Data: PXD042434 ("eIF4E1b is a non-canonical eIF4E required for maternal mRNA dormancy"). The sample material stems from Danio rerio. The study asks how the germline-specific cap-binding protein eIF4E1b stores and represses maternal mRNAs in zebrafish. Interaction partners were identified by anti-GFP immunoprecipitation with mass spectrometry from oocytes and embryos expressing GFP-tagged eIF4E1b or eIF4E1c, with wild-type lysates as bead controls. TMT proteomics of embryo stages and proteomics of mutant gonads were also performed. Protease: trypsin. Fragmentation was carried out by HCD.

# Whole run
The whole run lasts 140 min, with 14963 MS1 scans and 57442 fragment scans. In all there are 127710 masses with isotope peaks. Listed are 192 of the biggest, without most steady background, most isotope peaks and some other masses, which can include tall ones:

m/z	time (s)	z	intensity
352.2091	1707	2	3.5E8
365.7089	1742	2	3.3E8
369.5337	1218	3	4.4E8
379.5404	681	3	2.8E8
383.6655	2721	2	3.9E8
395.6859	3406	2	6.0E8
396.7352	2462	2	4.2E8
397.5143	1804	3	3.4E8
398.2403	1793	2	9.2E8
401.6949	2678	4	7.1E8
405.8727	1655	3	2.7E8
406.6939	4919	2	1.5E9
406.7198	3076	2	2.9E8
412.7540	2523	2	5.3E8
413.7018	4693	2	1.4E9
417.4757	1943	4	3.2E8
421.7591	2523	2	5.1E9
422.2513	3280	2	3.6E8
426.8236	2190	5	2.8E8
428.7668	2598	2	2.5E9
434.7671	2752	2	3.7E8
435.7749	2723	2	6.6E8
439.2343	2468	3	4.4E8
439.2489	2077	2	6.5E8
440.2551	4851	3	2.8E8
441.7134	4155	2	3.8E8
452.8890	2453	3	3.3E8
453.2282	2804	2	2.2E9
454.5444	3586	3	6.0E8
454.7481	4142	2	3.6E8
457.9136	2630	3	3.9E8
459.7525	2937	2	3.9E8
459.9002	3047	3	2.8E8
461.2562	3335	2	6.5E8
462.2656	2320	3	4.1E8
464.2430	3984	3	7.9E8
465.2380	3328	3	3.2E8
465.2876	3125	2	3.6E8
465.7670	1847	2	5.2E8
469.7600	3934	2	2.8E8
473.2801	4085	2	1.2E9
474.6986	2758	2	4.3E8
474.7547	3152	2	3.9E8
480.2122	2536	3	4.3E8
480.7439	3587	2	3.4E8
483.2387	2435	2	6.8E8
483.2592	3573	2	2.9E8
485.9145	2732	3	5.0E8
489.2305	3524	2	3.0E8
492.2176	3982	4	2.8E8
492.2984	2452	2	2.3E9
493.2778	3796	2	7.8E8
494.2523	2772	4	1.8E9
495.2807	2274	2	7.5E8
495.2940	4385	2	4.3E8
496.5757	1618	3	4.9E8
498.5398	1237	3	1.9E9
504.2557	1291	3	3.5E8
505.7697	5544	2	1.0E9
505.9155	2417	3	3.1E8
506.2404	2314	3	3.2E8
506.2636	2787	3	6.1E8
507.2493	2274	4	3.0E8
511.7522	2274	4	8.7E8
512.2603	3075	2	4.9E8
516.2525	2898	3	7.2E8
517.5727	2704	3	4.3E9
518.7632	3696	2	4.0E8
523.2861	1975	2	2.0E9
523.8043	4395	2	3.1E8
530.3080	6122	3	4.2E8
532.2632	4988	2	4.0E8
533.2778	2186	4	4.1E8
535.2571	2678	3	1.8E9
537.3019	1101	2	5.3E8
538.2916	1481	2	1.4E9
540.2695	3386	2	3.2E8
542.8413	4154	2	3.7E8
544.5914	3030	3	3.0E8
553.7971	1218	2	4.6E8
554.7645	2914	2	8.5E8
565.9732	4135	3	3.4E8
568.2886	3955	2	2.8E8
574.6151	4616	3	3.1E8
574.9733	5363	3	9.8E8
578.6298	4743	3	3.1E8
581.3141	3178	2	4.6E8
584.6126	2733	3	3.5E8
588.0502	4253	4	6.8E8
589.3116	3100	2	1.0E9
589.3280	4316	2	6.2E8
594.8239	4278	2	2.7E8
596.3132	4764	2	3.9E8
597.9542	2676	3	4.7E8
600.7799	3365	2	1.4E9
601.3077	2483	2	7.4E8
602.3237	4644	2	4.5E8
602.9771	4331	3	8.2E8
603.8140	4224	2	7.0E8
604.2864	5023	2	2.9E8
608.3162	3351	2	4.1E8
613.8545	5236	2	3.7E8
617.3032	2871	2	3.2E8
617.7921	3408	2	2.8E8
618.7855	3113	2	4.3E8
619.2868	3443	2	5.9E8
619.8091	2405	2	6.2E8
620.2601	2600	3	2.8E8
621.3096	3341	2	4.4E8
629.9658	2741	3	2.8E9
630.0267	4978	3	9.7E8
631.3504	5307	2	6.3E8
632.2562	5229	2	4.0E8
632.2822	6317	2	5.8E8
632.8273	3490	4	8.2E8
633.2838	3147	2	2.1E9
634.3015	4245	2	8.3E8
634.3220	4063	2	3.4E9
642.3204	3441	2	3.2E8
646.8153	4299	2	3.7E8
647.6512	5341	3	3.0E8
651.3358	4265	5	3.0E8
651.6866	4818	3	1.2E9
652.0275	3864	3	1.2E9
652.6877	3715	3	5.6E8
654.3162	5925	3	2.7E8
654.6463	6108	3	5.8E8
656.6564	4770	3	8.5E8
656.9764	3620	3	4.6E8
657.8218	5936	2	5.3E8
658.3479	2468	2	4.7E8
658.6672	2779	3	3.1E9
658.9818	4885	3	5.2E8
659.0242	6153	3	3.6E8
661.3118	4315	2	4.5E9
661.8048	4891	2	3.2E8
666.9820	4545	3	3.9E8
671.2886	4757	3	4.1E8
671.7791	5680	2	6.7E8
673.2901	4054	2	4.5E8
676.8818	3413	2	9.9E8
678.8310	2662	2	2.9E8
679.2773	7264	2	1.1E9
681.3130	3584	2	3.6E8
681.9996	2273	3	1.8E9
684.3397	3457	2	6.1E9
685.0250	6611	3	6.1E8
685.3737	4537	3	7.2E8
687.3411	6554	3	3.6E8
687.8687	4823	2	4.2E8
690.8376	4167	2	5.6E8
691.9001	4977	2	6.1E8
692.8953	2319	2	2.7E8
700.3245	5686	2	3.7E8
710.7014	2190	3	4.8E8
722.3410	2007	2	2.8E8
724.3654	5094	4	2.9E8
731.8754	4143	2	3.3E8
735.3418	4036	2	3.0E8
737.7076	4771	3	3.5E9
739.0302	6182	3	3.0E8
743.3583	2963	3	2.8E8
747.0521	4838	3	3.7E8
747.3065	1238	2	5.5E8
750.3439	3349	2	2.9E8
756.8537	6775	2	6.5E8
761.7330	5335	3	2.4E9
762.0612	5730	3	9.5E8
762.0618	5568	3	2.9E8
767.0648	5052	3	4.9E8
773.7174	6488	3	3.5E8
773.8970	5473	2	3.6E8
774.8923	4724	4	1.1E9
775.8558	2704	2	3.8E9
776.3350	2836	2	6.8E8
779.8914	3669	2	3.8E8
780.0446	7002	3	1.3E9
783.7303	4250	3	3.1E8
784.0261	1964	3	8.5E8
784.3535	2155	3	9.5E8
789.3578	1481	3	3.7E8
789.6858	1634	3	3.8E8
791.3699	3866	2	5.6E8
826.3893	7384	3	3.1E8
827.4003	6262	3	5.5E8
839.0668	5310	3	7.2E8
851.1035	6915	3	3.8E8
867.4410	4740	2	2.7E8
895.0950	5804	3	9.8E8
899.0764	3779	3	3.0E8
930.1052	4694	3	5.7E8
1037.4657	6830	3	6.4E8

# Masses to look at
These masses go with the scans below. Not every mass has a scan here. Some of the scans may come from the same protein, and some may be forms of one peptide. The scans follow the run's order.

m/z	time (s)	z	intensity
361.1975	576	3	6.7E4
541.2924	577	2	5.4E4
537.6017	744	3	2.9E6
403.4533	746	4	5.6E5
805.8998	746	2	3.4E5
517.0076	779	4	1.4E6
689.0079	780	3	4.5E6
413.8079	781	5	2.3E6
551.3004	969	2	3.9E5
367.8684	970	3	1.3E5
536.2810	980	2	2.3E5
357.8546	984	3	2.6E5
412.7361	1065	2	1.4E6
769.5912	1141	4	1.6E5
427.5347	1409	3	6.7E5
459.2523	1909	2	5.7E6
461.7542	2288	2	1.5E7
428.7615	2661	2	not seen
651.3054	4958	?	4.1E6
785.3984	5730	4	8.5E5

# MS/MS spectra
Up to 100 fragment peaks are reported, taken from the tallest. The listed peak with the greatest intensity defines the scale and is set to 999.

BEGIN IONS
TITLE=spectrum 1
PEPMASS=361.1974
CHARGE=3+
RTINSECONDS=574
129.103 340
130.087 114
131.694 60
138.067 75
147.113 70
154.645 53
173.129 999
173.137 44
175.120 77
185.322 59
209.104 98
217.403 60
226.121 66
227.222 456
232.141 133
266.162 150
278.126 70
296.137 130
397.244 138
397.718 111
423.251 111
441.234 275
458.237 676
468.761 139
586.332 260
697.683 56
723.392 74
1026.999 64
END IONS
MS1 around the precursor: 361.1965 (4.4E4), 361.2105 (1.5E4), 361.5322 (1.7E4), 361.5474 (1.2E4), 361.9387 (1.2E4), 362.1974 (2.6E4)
Peaks accounted for: 175.12: y1, 232.14: y2, 458.24: y4, 586.33: y5, 723.39: y6, 397.72: y7++, 441.23: y8++, 173.13: a2, 209.10: internal AH, 266.16: internal HK, 278.13: internal SAH-H2O, 296.14: internal SAH
Potential peptides:
- SLSAHKPEGR	0.99
From: LSM14A mRNA processing body assembly factor b isoform X1 (lsm14ab, A0A0R4IVM1)

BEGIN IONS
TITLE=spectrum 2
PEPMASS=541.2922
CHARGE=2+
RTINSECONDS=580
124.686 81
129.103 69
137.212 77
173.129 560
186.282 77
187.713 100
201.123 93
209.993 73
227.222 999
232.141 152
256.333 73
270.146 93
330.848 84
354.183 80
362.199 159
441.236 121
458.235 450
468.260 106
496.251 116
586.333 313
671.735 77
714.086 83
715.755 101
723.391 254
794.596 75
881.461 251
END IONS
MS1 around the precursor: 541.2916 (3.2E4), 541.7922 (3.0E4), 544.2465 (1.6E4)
Same neutral mass as scan 1, in a different charge state and at about the same time. Shared peaks include that scan's y2, y4, y5, y6 and y8++.
Peaks accounted for: 232.14: y2, 458.24: y4, 586.33: y5, 723.39: y6, 362.20: y6++, 881.46: y8, 441.24: y8++, 201.12: b2, 496.25: b5, 270.15: b3-H2O, 173.13: a2, 468.26: a5
Potential peptides:
- SLSAHKPEGR	0.99
From: LSM14A mRNA processing body assembly factor b isoform X1 (lsm14ab, A0A0R4IVM1)

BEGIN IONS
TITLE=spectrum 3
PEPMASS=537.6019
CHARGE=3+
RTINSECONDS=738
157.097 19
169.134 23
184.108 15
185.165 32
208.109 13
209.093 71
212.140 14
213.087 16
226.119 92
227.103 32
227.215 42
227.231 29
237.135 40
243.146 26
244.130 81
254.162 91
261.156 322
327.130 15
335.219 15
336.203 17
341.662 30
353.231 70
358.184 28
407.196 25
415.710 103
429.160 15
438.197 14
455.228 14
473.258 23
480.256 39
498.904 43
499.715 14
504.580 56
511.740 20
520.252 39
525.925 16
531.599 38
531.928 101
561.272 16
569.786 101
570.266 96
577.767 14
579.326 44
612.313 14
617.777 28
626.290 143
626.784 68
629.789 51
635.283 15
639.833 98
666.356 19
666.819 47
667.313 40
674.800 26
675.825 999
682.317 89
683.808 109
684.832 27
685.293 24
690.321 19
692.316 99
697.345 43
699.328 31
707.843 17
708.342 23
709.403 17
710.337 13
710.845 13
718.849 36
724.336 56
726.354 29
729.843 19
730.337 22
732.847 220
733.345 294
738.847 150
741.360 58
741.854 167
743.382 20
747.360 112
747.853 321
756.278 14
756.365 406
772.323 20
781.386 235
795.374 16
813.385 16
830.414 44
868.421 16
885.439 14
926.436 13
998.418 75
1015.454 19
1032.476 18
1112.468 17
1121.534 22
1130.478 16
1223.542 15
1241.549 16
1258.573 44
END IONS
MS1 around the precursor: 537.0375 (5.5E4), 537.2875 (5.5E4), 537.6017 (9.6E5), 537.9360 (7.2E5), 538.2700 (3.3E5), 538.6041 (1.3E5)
Peaks accounted for: 261.16: y2, 743.38: y6, 830.41: y7, 415.71: y7++, 1032.48: y9, 1258.57: y11, 629.79: y11++, 707.84: y12++, 756.37: y13++, 504.58: y13+++, 353.23: b3, 579.33: b5, 666.36: b6, 781.39: b7, 868.42: b8, 569.79: b10++, 675.83: b12++, 732.85: b13++, 243.15: y2-H2O, 244.13: y2-NH3, 455.23: y4-H2O, 612.31: y5-NH3, 726.35: y6-NH3, 813.39: y7-NH3, 407.20: y7-NH3++, 1015.45: y9-NH3, 1241.55: y11-NH3, 699.33: y12-NH3++, 747.36: y13-H2O++, 747.85: y13-NH3++, 335.22: b3-H2O, 336.20: b3-NH3, 1121.53: b10-NH3, 561.27: b10-NH3++, 666.82: b12-H2O++, 667.31: b12-NH3++, 724.34: b13-NH3++, 169.13: a2, 531.60: precursor-H2O+++, 531.93: precursor-NH3+++, 209.09: internal PE-H2O, 213.09: internal PD, 227.10: internal PE, 254.16: internal PR, 327.13: internal PDN, 358.18: internal SNR, 429.16: internal PESD, 480.26: internal PRPE, 682.32: internal PRPESD, 708.34: y12++ isotope, 733.35: b13++ isotope
Potential peptides:
- VPRPESDSNRPDNK	0.99
From: LSM14A mRNA processing body assembly factor b isoform X1 (lsm14ab, A0A0R4IVM1)

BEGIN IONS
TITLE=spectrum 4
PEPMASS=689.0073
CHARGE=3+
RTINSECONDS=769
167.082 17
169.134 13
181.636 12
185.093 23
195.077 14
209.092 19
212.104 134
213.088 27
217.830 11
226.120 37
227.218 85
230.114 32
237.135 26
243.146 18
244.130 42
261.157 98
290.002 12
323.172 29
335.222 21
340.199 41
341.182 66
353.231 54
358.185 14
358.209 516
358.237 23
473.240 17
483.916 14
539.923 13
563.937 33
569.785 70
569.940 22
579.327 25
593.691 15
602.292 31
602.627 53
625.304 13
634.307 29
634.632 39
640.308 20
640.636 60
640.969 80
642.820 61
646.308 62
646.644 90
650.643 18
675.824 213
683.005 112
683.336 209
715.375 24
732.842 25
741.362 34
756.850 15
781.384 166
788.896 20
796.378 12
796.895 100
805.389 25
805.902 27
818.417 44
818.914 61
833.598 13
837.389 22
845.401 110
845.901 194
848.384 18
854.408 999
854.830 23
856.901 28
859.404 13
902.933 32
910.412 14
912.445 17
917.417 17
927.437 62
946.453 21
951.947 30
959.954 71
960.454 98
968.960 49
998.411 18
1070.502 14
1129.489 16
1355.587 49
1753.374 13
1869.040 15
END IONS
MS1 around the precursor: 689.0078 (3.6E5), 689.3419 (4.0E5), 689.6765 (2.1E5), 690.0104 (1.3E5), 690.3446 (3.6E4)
Against scan 3, this peptide measures about 454.22 Da heavier. Recurring here: scan 3's b3, b5, b7, b10++, b12++, b13++ and y2. Shifted by that mass, divided by the ion's charge: scan 3's y7++ to 642.82 (y11++ here), y11++ to 856.90 (y15++ here).
Peaks accounted for: 261.16: y2, 358.21: y3, 473.24: y4, 715.38: y6, 642.82: y11++, 856.90: y15++, 353.23: b3, 579.33: b5, 781.38: b7, 569.79: b10++, 675.82: b12++, 732.84: b13++, 796.90: b14++, 854.41: b15++, 902.93: b16++, 959.95: b17++, 243.15: y2-H2O, 244.13: y2-NH3, 340.20: y3-H2O, 341.18: y3-NH3, 634.31: y11-NH3++, 848.38: y15-NH3++, 335.22: b3-H2O, 845.40: b15-H2O++, 845.90: b15-NH3++, 169.13: a2, 683.01: precursor-H2O+++, 683.34: precursor-NH3+++, 185.09: internal PD-CO, 212.10: internal PN, 213.09: internal PD, 358.19: internal SNR, 960.45: b17++ isotope
Potential peptides:
- VPRPESDSNRPDNKDPNK	0.99
From: LSM14A mRNA processing body assembly factor b isoform X1 (lsm14ab, A0A0R4IVM1)

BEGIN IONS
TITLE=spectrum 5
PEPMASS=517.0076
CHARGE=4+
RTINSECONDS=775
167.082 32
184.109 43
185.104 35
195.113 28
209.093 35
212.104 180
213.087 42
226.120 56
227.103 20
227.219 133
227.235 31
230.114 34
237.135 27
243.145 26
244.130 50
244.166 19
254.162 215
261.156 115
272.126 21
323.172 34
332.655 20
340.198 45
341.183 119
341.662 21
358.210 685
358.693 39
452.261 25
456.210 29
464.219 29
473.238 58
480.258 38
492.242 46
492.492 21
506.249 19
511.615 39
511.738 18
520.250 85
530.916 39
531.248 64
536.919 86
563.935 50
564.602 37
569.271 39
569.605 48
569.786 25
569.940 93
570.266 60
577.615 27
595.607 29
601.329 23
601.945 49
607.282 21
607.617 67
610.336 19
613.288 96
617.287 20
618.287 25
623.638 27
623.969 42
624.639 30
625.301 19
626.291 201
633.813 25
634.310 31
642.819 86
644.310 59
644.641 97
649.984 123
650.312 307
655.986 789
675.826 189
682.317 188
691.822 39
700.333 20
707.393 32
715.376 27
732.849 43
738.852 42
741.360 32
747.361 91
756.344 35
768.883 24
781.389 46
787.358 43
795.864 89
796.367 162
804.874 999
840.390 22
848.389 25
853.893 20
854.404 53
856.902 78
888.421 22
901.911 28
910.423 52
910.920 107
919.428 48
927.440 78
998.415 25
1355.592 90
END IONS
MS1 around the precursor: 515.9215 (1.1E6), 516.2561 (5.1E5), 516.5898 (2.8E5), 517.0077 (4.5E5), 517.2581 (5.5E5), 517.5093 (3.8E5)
The same neutral mass as scan 4, at another charge and at about the same time. Shared peaks include that scan's b13++, b15++, y2, y3, y4, y6, y11++ and y15++.
Peaks accounted for: 261.16: y2, 358.21: y3, 473.24: y4, 601.33: y5, 715.38: y6, 642.82: y11++, 700.33: y12++, 856.90: y15++, 623.64: y16+++, 655.99: y17+++, 492.24: y17++++, 781.39: b7, 569.79: b10++, 675.83: b12++, 732.85: b13++, 854.40: b15++, 569.94: b15+++, 243.15: y2-H2O, 244.13: y2-NH3, 340.20: y3-H2O, 341.18: y3-NH3, 456.21: y4-NH3, 910.42: y8-NH3, 633.81: y11-H2O++, 634.31: y11-NH3++, 691.82: y12-NH3++, 848.39: y15-NH3++, 480.26: internal PRPE, 682.32: internal PRPESD, 492.49: y17++++ isotope, 623.97: y16+++ isotope
Potential peptides:
- VPRPESDSNRPDNKDPNK	0.99
From: LSM14A mRNA processing body assembly factor b isoform X1 (lsm14ab, A0A0R4IVM1)

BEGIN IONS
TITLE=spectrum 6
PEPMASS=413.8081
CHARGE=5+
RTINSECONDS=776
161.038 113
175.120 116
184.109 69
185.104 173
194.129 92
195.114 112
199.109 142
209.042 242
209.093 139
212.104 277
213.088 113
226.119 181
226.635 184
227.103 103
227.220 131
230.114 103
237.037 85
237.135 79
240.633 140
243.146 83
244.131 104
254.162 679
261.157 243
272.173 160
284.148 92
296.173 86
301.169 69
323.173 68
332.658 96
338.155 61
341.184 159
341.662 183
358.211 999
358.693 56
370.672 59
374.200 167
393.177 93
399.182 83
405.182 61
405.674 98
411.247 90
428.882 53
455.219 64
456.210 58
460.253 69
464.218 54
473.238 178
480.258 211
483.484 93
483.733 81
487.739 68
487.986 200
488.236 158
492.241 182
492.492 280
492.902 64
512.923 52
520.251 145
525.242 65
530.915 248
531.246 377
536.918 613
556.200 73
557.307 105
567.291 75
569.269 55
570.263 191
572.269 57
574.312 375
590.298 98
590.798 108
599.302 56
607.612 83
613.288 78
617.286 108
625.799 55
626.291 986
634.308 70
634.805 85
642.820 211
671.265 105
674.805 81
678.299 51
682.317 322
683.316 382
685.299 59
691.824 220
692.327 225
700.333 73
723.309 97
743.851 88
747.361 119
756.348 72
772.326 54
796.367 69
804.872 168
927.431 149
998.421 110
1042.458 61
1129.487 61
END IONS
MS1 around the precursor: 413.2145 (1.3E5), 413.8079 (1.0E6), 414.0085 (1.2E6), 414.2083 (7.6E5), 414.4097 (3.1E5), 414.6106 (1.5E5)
The same neutral mass as scan 5, at another charge and at about the same time. Recurring here: scan 5's y2, y3, y4, y11++ and y12++.
Peaks accounted for: 261.16: y2, 358.21: y3, 473.24: y4, 301.17: y5++, 599.30: y10++, 642.82: y11++, 428.88: y11+++, 700.33: y12++, 743.85: y13++, 243.15: y2-H2O, 244.13: y2-NH3, 341.18: y3-NH3, 456.21: y4-NH3, 590.30: y10-H2O++, 634.31: y11-NH3++, 691.82: y12-NH3++, 590.80: y10-H2O++ isotope, 634.81: y11-NH3++ isotope, 692.33: y12-NH3++ isotope
Potential peptides:
- VPRPESDSNRPDNKDPNK	0.90
From: LSM14A mRNA processing body assembly factor b isoform X1 (lsm14ab, A0A0R4IVM1)

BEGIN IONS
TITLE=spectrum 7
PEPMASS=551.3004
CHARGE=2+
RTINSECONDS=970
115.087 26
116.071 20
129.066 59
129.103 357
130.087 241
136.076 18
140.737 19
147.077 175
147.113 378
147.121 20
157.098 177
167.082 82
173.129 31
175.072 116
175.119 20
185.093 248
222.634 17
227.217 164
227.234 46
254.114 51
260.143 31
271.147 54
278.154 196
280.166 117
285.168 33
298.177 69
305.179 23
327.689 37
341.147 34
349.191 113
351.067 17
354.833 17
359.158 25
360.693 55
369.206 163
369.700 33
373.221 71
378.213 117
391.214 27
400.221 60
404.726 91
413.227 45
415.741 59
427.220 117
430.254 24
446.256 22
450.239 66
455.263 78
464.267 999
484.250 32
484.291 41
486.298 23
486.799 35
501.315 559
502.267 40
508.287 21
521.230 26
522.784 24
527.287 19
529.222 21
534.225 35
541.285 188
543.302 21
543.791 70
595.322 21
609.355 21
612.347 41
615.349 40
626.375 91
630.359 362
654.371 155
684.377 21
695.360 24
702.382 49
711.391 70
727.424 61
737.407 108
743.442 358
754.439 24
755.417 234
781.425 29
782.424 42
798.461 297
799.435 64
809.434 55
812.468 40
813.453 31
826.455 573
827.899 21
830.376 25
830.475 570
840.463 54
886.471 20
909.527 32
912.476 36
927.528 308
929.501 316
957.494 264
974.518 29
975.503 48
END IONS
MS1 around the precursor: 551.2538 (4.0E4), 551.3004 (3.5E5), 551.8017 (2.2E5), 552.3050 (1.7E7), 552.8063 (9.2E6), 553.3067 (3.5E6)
Peaks accounted for: 147.11: y1, 501.32: y4, 630.36: y5, 743.44: y6, 830.48: y7, 415.74: y7++, 927.53: y8, 464.27: y8++, 175.07: b2, 359.16: b4, 129.10: y1-H2O, 130.09: y1-NH3, 484.29: y4-NH3, 612.35: y5-H2O, 812.47: y7-H2O, 813.45: y7-NH3, 455.26: y8-H2O++, 254.11: b3-H2O, 341.15: b4-H2O, 147.08: a2, 157.10: internal SP-CO, 167.08: internal SP-H2O, 185.09: internal SP, 280.17: internal PSL-H2O, 298.18: internal PSL, 427.22: internal PSLE, 484.25: internal EPTR
Potential peptides:
- SSPSLEPTRK	0.95
From: LSM14A mRNA processing body assembly factor b isoform X1 (lsm14ab, A0A0R4IVM1)

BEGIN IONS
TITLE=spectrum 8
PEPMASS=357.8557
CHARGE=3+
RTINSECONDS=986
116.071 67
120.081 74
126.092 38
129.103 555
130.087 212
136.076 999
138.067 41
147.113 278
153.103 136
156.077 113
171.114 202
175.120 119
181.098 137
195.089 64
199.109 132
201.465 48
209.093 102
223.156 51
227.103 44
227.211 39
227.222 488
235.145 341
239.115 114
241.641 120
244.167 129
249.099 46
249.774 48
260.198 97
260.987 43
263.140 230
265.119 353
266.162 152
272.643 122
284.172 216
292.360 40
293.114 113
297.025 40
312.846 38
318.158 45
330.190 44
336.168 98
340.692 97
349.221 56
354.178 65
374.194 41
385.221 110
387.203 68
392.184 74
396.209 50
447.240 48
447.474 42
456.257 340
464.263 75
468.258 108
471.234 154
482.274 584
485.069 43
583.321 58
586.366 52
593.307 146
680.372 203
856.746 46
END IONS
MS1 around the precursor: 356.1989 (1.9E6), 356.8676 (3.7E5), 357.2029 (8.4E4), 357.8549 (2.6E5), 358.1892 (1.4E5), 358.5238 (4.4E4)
Peaks accounted for: 147.11: y1, 284.17: y2, 385.22: y3, 482.27: y4, 241.64: y4++, 583.32: y5, 680.37: y6, 340.69: y6++, 263.14: b2, 392.18: b3, 129.10: y1-H2O, 130.09: y1-NH3, 266.16: y2-H2O, 464.26: y4-H2O, 396.21: y7-H2O++, 235.15: a2, 171.11: internal PT-CO, 181.10: internal PT-H2O, 199.11: internal PT, 209.09: internal EP-H2O, 227.10: internal EP, 239.12: internal TH, 265.12: internal YE-CO, 293.11: internal YE, 318.16: internal PTH-H2O, 336.17: internal PTH, 136.08: immonium Y
Potential peptides:
- VYEPTPTHK	0.99
From: RNA-binding motif protein 14a (rbm14a, Q503D7)

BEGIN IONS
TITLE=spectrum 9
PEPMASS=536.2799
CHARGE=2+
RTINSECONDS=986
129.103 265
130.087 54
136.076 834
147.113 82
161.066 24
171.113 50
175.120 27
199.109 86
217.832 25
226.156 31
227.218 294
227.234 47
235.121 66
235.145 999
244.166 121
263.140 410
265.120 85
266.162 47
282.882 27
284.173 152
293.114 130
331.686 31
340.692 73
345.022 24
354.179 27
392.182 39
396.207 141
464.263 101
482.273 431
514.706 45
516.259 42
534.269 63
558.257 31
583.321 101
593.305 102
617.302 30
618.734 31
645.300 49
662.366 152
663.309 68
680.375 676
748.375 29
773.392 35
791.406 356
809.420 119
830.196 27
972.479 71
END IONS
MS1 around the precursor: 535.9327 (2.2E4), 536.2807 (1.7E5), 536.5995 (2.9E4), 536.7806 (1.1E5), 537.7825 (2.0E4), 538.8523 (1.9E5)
Same neutral mass as scan 8, at another charge and at about the same time. Shared peaks include that scan's b2, b3, y1, y2, y4, y5, y6 and y6++.
Peaks accounted for: 147.11: y1, 284.17: y2, 482.27: y4, 583.32: y5, 680.38: y6, 340.69: y6++, 809.42: y7, 972.48: y8, 263.14: b2, 392.18: b3, 129.10: y1-H2O, 130.09: y1-NH3, 266.16: y2-H2O, 464.26: y4-H2O, 662.37: y6-H2O, 331.69: y6-H2O++, 791.41: y7-H2O, 396.21: y7-H2O++, 235.15: a2, 171.11: internal PT-CO, 199.11: internal PT, 265.12: internal YE-CO, 293.11: internal YE, 534.27: internal PTPTH, 136.08: immonium Y
Potential peptides:
- VYEPTPTHK	0.99
From: RNA-binding motif protein 14a (rbm14a, Q503D7)

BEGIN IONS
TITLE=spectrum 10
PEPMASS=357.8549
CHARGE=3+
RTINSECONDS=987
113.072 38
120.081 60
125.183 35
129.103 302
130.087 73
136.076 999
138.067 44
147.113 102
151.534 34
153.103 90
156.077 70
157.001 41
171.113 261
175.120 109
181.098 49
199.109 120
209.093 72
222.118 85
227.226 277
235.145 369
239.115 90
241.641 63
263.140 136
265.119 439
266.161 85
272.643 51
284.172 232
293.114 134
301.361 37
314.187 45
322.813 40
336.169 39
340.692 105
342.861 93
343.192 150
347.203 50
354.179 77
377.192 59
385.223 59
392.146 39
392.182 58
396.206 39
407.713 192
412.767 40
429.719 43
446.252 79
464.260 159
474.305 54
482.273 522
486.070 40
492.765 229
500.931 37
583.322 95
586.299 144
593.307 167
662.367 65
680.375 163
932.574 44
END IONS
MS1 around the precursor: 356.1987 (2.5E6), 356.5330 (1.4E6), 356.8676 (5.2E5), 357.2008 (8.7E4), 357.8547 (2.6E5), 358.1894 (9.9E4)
Same neutral mass as scan 9, in a different charge state and at about the same time. Shared peaks include that scan's b2, b3, y1, y2, y4, y5, y6 and y6++.
Peaks accounted for: 147.11: y1, 284.17: y2, 385.22: y3, 482.27: y4, 241.64: y4++, 583.32: y5, 680.38: y6, 340.69: y6++, 263.14: b2, 392.18: b3, 129.10: y1-H2O, 130.09: y1-NH3, 266.16: y2-H2O, 464.26: y4-H2O, 662.37: y6-H2O, 396.21: y7-H2O++, 235.15: a2, 171.11: internal PT-CO, 181.10: internal PT-H2O, 199.11: internal PT, 239.12: internal TH, 265.12: internal YE-CO, 293.11: internal YE, 336.17: internal PTH, 136.08: immonium Y
Potential peptides:
- VYEPTPTHK	0.99
From: RNA-binding motif protein 14a (rbm14a, Q503D7)

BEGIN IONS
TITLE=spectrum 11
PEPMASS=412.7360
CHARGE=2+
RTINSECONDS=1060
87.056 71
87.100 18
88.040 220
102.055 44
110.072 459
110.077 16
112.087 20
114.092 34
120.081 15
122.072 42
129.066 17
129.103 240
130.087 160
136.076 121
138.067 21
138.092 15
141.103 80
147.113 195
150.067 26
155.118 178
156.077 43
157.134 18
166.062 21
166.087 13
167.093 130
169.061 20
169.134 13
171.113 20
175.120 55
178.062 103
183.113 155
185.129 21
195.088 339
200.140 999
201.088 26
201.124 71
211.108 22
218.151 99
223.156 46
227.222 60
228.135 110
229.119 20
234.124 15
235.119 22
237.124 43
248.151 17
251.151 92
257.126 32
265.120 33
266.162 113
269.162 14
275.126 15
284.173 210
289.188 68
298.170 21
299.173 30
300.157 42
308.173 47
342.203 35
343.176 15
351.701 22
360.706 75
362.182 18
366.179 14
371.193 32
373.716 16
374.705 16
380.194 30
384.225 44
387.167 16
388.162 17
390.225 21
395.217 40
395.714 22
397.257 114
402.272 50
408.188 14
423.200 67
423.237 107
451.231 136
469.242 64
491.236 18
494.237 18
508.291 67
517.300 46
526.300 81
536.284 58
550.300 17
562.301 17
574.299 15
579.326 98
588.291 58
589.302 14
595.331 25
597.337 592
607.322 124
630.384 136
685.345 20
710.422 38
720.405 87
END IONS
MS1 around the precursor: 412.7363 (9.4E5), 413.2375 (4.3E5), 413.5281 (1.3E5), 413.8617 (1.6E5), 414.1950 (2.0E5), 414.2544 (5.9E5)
Peaks accounted for: 147.11: y1, 218.15: y2, 289.19: y3, 402.27: y4, 517.30: y5, 630.38: y6, 384.23: y7++, 195.09: b2, 308.17: b3, 423.20: b4, 536.28: b5, 607.32: b6, 129.10: y1-H2O, 130.09: y1-NH3, 200.14: y2-H2O, 201.12: y2-NH3, 167.09: a2, 508.29: a5, 579.33: a6, 300.16: internal DIA, 342.20: internal LDI, 366.18: internal HLD, 371.19: internal DIAA, 88.04: immonium D, 110.07: immonium H
Potential peptides:
- GHLDIAAK	0.98
From: Mitochondrial inner membrane protein OXA1L (oxa1l, F1QFT8)

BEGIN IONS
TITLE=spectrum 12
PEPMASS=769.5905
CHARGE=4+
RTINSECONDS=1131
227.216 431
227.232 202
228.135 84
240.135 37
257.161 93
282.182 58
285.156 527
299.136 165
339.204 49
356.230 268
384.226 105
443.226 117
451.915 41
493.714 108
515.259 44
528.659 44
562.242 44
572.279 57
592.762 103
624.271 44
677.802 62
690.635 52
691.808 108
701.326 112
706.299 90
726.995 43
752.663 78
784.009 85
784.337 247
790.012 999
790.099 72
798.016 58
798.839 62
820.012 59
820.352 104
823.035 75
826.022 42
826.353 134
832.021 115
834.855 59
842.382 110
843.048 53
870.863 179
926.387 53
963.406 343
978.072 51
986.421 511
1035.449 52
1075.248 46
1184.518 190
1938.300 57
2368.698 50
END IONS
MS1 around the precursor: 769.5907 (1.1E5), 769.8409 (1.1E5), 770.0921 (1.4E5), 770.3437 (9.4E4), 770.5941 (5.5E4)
Peaks accounted for: no assignments
Potential peptides: unknown

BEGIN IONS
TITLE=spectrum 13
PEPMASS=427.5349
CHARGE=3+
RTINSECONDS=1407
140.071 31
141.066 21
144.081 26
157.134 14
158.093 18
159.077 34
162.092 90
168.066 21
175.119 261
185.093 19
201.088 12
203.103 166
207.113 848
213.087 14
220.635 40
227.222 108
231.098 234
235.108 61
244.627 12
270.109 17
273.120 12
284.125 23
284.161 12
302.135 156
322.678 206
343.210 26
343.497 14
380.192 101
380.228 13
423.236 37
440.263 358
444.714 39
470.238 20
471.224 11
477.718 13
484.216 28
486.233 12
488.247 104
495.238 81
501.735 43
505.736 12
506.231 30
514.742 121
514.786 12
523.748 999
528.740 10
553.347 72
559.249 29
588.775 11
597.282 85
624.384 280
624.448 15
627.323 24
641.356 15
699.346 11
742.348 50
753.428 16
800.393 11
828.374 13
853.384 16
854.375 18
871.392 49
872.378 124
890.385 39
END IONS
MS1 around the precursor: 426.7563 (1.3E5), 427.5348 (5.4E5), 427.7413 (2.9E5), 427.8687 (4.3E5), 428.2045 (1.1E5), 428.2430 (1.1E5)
Peaks accounted for: 175.12: y1, 488.25: y4, 244.63: y4++, 322.68: y5++, 380.19: y6++, 444.71: y7++, 495.24: y8++, 523.75: y9++, 597.28: y10++, 235.11: b2, 158.09: y1-NH3, 273.12: y2-NH3, 470.24: y4-H2O, 471.22: y4-NH3, 627.32: y5-NH3, 742.35: y6-NH3, 871.39: y7-NH3, 486.23: y8-H2O++, 514.74: y9-H2O++, 588.78: y10-NH3++, 207.11: a2, 141.07: internal GT-H2O, 159.08: internal GT, 203.10: internal TE-CO, 213.09: internal TE-H2O, 231.10: internal TE
Potential peptides:
- SFGTEDRPTDR	0.99
From: LSM14A mRNA processing body assembly factor b isoform X1 (lsm14ab, A0A0R4IVM1)

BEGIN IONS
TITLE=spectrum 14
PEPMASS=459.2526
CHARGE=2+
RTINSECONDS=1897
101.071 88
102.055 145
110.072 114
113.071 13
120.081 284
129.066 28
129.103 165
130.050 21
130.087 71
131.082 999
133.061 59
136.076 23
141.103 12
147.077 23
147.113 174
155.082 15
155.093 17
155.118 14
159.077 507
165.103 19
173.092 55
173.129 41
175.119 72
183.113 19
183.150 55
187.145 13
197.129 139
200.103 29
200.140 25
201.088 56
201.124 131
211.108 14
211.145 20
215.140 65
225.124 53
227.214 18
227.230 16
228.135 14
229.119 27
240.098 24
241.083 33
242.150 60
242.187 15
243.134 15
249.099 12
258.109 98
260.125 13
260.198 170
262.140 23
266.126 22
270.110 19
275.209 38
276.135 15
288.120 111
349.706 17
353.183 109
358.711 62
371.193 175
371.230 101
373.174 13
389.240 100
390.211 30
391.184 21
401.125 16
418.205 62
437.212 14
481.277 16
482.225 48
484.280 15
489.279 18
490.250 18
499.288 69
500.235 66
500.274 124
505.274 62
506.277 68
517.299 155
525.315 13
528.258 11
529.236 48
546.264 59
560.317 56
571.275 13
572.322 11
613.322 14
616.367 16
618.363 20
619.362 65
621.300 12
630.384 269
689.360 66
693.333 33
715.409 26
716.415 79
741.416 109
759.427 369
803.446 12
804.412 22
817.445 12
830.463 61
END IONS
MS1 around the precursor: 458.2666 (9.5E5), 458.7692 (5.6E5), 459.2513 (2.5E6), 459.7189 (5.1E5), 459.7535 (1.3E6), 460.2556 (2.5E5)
Peaks accounted for: 147.11: y1, 260.20: y2, 389.24: y3, 517.30: y4, 630.38: y5, 759.43: y6, 830.46: y7, 159.08: b2, 288.12: b3, 129.10: y1-H2O, 130.09: y1-NH3, 242.19: y2-H2O, 371.23: y3-H2O, 499.29: y4-H2O, 500.27: y4-NH3, 741.42: y6-H2O, 270.11: b3-H2O, 131.08: a2, 260.13: a3, 173.09: internal AE-CO, 201.09: internal AE, 215.14: internal EI-CO, 225.12: internal EI-H2O, 240.10: internal QE-H2O, 242.15: internal IQ, 243.13: internal EI, 258.11: internal QE, 353.18: internal EIQ-H2O, 371.19: internal EIQ, 484.28: internal IQEL, 500.24: internal EIQE, 101.07: immonium Q, 102.06: immonium E
Potential peptides:
- SAEIQELK	0.99
From: LSM14A mRNA processing body assembly factor b isoform X1 (lsm14ab, A0A0R4IVM1)

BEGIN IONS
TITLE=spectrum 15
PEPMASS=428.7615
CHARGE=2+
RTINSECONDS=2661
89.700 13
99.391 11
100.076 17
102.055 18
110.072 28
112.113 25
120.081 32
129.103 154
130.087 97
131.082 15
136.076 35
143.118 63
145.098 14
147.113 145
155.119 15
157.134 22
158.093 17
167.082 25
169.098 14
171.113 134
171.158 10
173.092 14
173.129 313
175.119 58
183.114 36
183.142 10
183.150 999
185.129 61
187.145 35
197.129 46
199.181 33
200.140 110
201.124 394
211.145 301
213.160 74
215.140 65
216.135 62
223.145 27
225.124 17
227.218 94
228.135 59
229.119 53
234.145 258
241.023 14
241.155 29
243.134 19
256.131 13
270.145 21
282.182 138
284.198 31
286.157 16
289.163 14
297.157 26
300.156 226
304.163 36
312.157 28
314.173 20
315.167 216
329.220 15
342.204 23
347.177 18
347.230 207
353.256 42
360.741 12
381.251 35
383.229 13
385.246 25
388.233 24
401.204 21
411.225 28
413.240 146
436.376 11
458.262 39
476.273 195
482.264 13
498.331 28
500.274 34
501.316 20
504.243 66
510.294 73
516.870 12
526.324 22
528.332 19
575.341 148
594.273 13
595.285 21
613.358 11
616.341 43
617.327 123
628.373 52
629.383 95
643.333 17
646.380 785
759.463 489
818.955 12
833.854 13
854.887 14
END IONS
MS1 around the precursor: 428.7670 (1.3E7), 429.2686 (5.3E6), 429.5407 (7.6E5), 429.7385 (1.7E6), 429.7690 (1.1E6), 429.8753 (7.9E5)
Peaks accounted for: 147.11: y1, 234.15: y2, 347.23: y3, 476.27: y4, 575.34: y5, 646.38: y6, 759.46: y7, 211.15: b2, 282.18: b3, 381.25: b4, 510.29: b5, 129.10: y1-H2O, 130.09: y1-NH3, 216.14: y2-H2O, 329.22: y3-H2O, 458.26: y4-H2O, 628.37: y6-H2O, 183.15: a2, 353.26: a4, 143.12: internal AV-CO, 157.13: internal LA-CO, 171.11: internal AV, 173.13: internal LS-CO, 183.11: internal LS-H2O, 185.13: internal LA, 201.12: internal LS, 215.14: internal EL-CO, 225.12: internal EL-H2O, 229.12: internal VE, 243.13: internal EL, 284.20: internal LAV, 300.16: internal AVE, 342.20: internal VEL, 413.24: internal LAVE, 102.06: immonium E
Potential peptides:
- PLAVELSK	0.99
From: RNA-binding motif protein 14a (rbm14a, Q503D7)

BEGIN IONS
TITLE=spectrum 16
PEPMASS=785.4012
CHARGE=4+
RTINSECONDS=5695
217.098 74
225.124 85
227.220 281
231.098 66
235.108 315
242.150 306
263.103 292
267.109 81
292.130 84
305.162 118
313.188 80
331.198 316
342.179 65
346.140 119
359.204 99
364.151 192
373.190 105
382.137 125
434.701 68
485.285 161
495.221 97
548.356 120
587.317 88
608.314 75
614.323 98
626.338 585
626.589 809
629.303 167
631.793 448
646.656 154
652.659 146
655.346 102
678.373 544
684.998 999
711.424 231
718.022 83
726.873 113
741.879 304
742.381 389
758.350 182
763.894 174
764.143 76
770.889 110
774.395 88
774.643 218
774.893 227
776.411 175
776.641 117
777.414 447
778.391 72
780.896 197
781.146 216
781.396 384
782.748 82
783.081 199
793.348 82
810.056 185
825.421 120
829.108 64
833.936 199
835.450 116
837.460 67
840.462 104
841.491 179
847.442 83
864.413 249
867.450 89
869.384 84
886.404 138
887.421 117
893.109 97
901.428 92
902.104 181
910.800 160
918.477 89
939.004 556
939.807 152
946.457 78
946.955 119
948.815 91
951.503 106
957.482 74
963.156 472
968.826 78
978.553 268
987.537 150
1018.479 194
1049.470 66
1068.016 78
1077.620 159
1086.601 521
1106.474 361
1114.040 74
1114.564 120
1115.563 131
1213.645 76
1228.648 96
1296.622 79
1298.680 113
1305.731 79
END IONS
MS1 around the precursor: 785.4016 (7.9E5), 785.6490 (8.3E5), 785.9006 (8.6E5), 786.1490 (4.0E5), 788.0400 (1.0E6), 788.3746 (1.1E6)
Peaks accounted for: 548.36: y4, 711.42: y5, 840.46: y6, 987.54: y7, 1086.60: y8, 833.94: y13++, 939.00: y15++, 626.34: y15+++, 678.37: y16+++, 782.75: y19+++, 968.83: y24+++, 726.87: y24++++, 235.11: b2, 292.13: b3, 793.35: b7, 1106.47: b10, 631.79: b11++, 608.31: b16+++, 646.66: b17+++, 685.00: b18+++, 718.02: b19+++, 810.06: b21+++, 864.41: b22+++, 902.10: b23+++, 939.81: b24+++, 305.16: y2-NH3, 776.41: y12-H2O++, 825.42: y13-NH3++, 217.10: b2-H2O, 1018.48: b18-NH3++, 1068.02: b19-NH3++, 780.90: precursor-H2O++++, 781.15: precursor-NH3++++, 231.10: internal TE, 781.40: precursor-NH3++++ isotope, 783.08: y19+++ isotope
Potential peptides:
- SFGTEDRPTDRPIPPRDDVFEYIIFR	0.95
From: LSM14A mRNA processing body assembly factor b isoform X1 (lsm14ab, A0A0R4IVM1)
Probable second peptide in the scan: LQMIQLQSENPHLDDYYYQEYYQR, 4+, precursor 785.12. Ions: 242.15: b2, 373.19: b3, 629.30: y4, 758.35: y5, 886.40: y6, 1049.47: y7

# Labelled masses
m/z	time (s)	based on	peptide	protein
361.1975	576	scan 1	SLSAHKPEGR	lsm14ab
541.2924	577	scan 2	SLSAHKPEGR	lsm14ab
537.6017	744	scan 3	VPRPESDSNRPDNK	lsm14ab
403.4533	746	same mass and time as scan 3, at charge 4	VPRPESDSNRPDNK	lsm14ab
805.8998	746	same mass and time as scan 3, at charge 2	VPRPESDSNRPDNK	lsm14ab
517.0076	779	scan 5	VPRPESDSNRPDNKDPNK	lsm14ab
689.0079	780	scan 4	VPRPESDSNRPDNKDPNK	lsm14ab
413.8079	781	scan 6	VPRPESDSNRPDNKDPNK	lsm14ab
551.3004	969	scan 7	SSPSLEPTRK	lsm14ab
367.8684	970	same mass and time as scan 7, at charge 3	SSPSLEPTRK	lsm14ab
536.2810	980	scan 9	VYEPTPTHK	rbm14a
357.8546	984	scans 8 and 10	VYEPTPTHK	rbm14a
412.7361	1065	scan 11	GHLDIAAK	oxa1l
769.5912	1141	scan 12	unassigned	-
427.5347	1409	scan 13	SFGTEDRPTDR	lsm14ab
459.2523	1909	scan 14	SAEIQELK	lsm14ab
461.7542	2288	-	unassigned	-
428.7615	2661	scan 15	PLAVELSK	rbm14a
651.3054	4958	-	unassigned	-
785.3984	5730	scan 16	SFGTEDRPTDRPIPPRDDVFEYIIFR	lsm14ab

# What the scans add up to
- Scans 1, 2, 3, 4, 5, 6, 7, 13, 14 and 16: 7 peptides of LSM14A mRNA processing body assembly factor b isoform X1 (lsm14ab, A0A0R4IVM1). These scans cover residues 43-68, 163-182, 221-228 and 235-252 of its 479 residues.
- Scans 8, 9, 10 and 15: 2 peptides of RNA-binding motif protein 14a (rbm14a, Q503D7). These scans cover residues 152-159 and 443-451 of its 471 residues.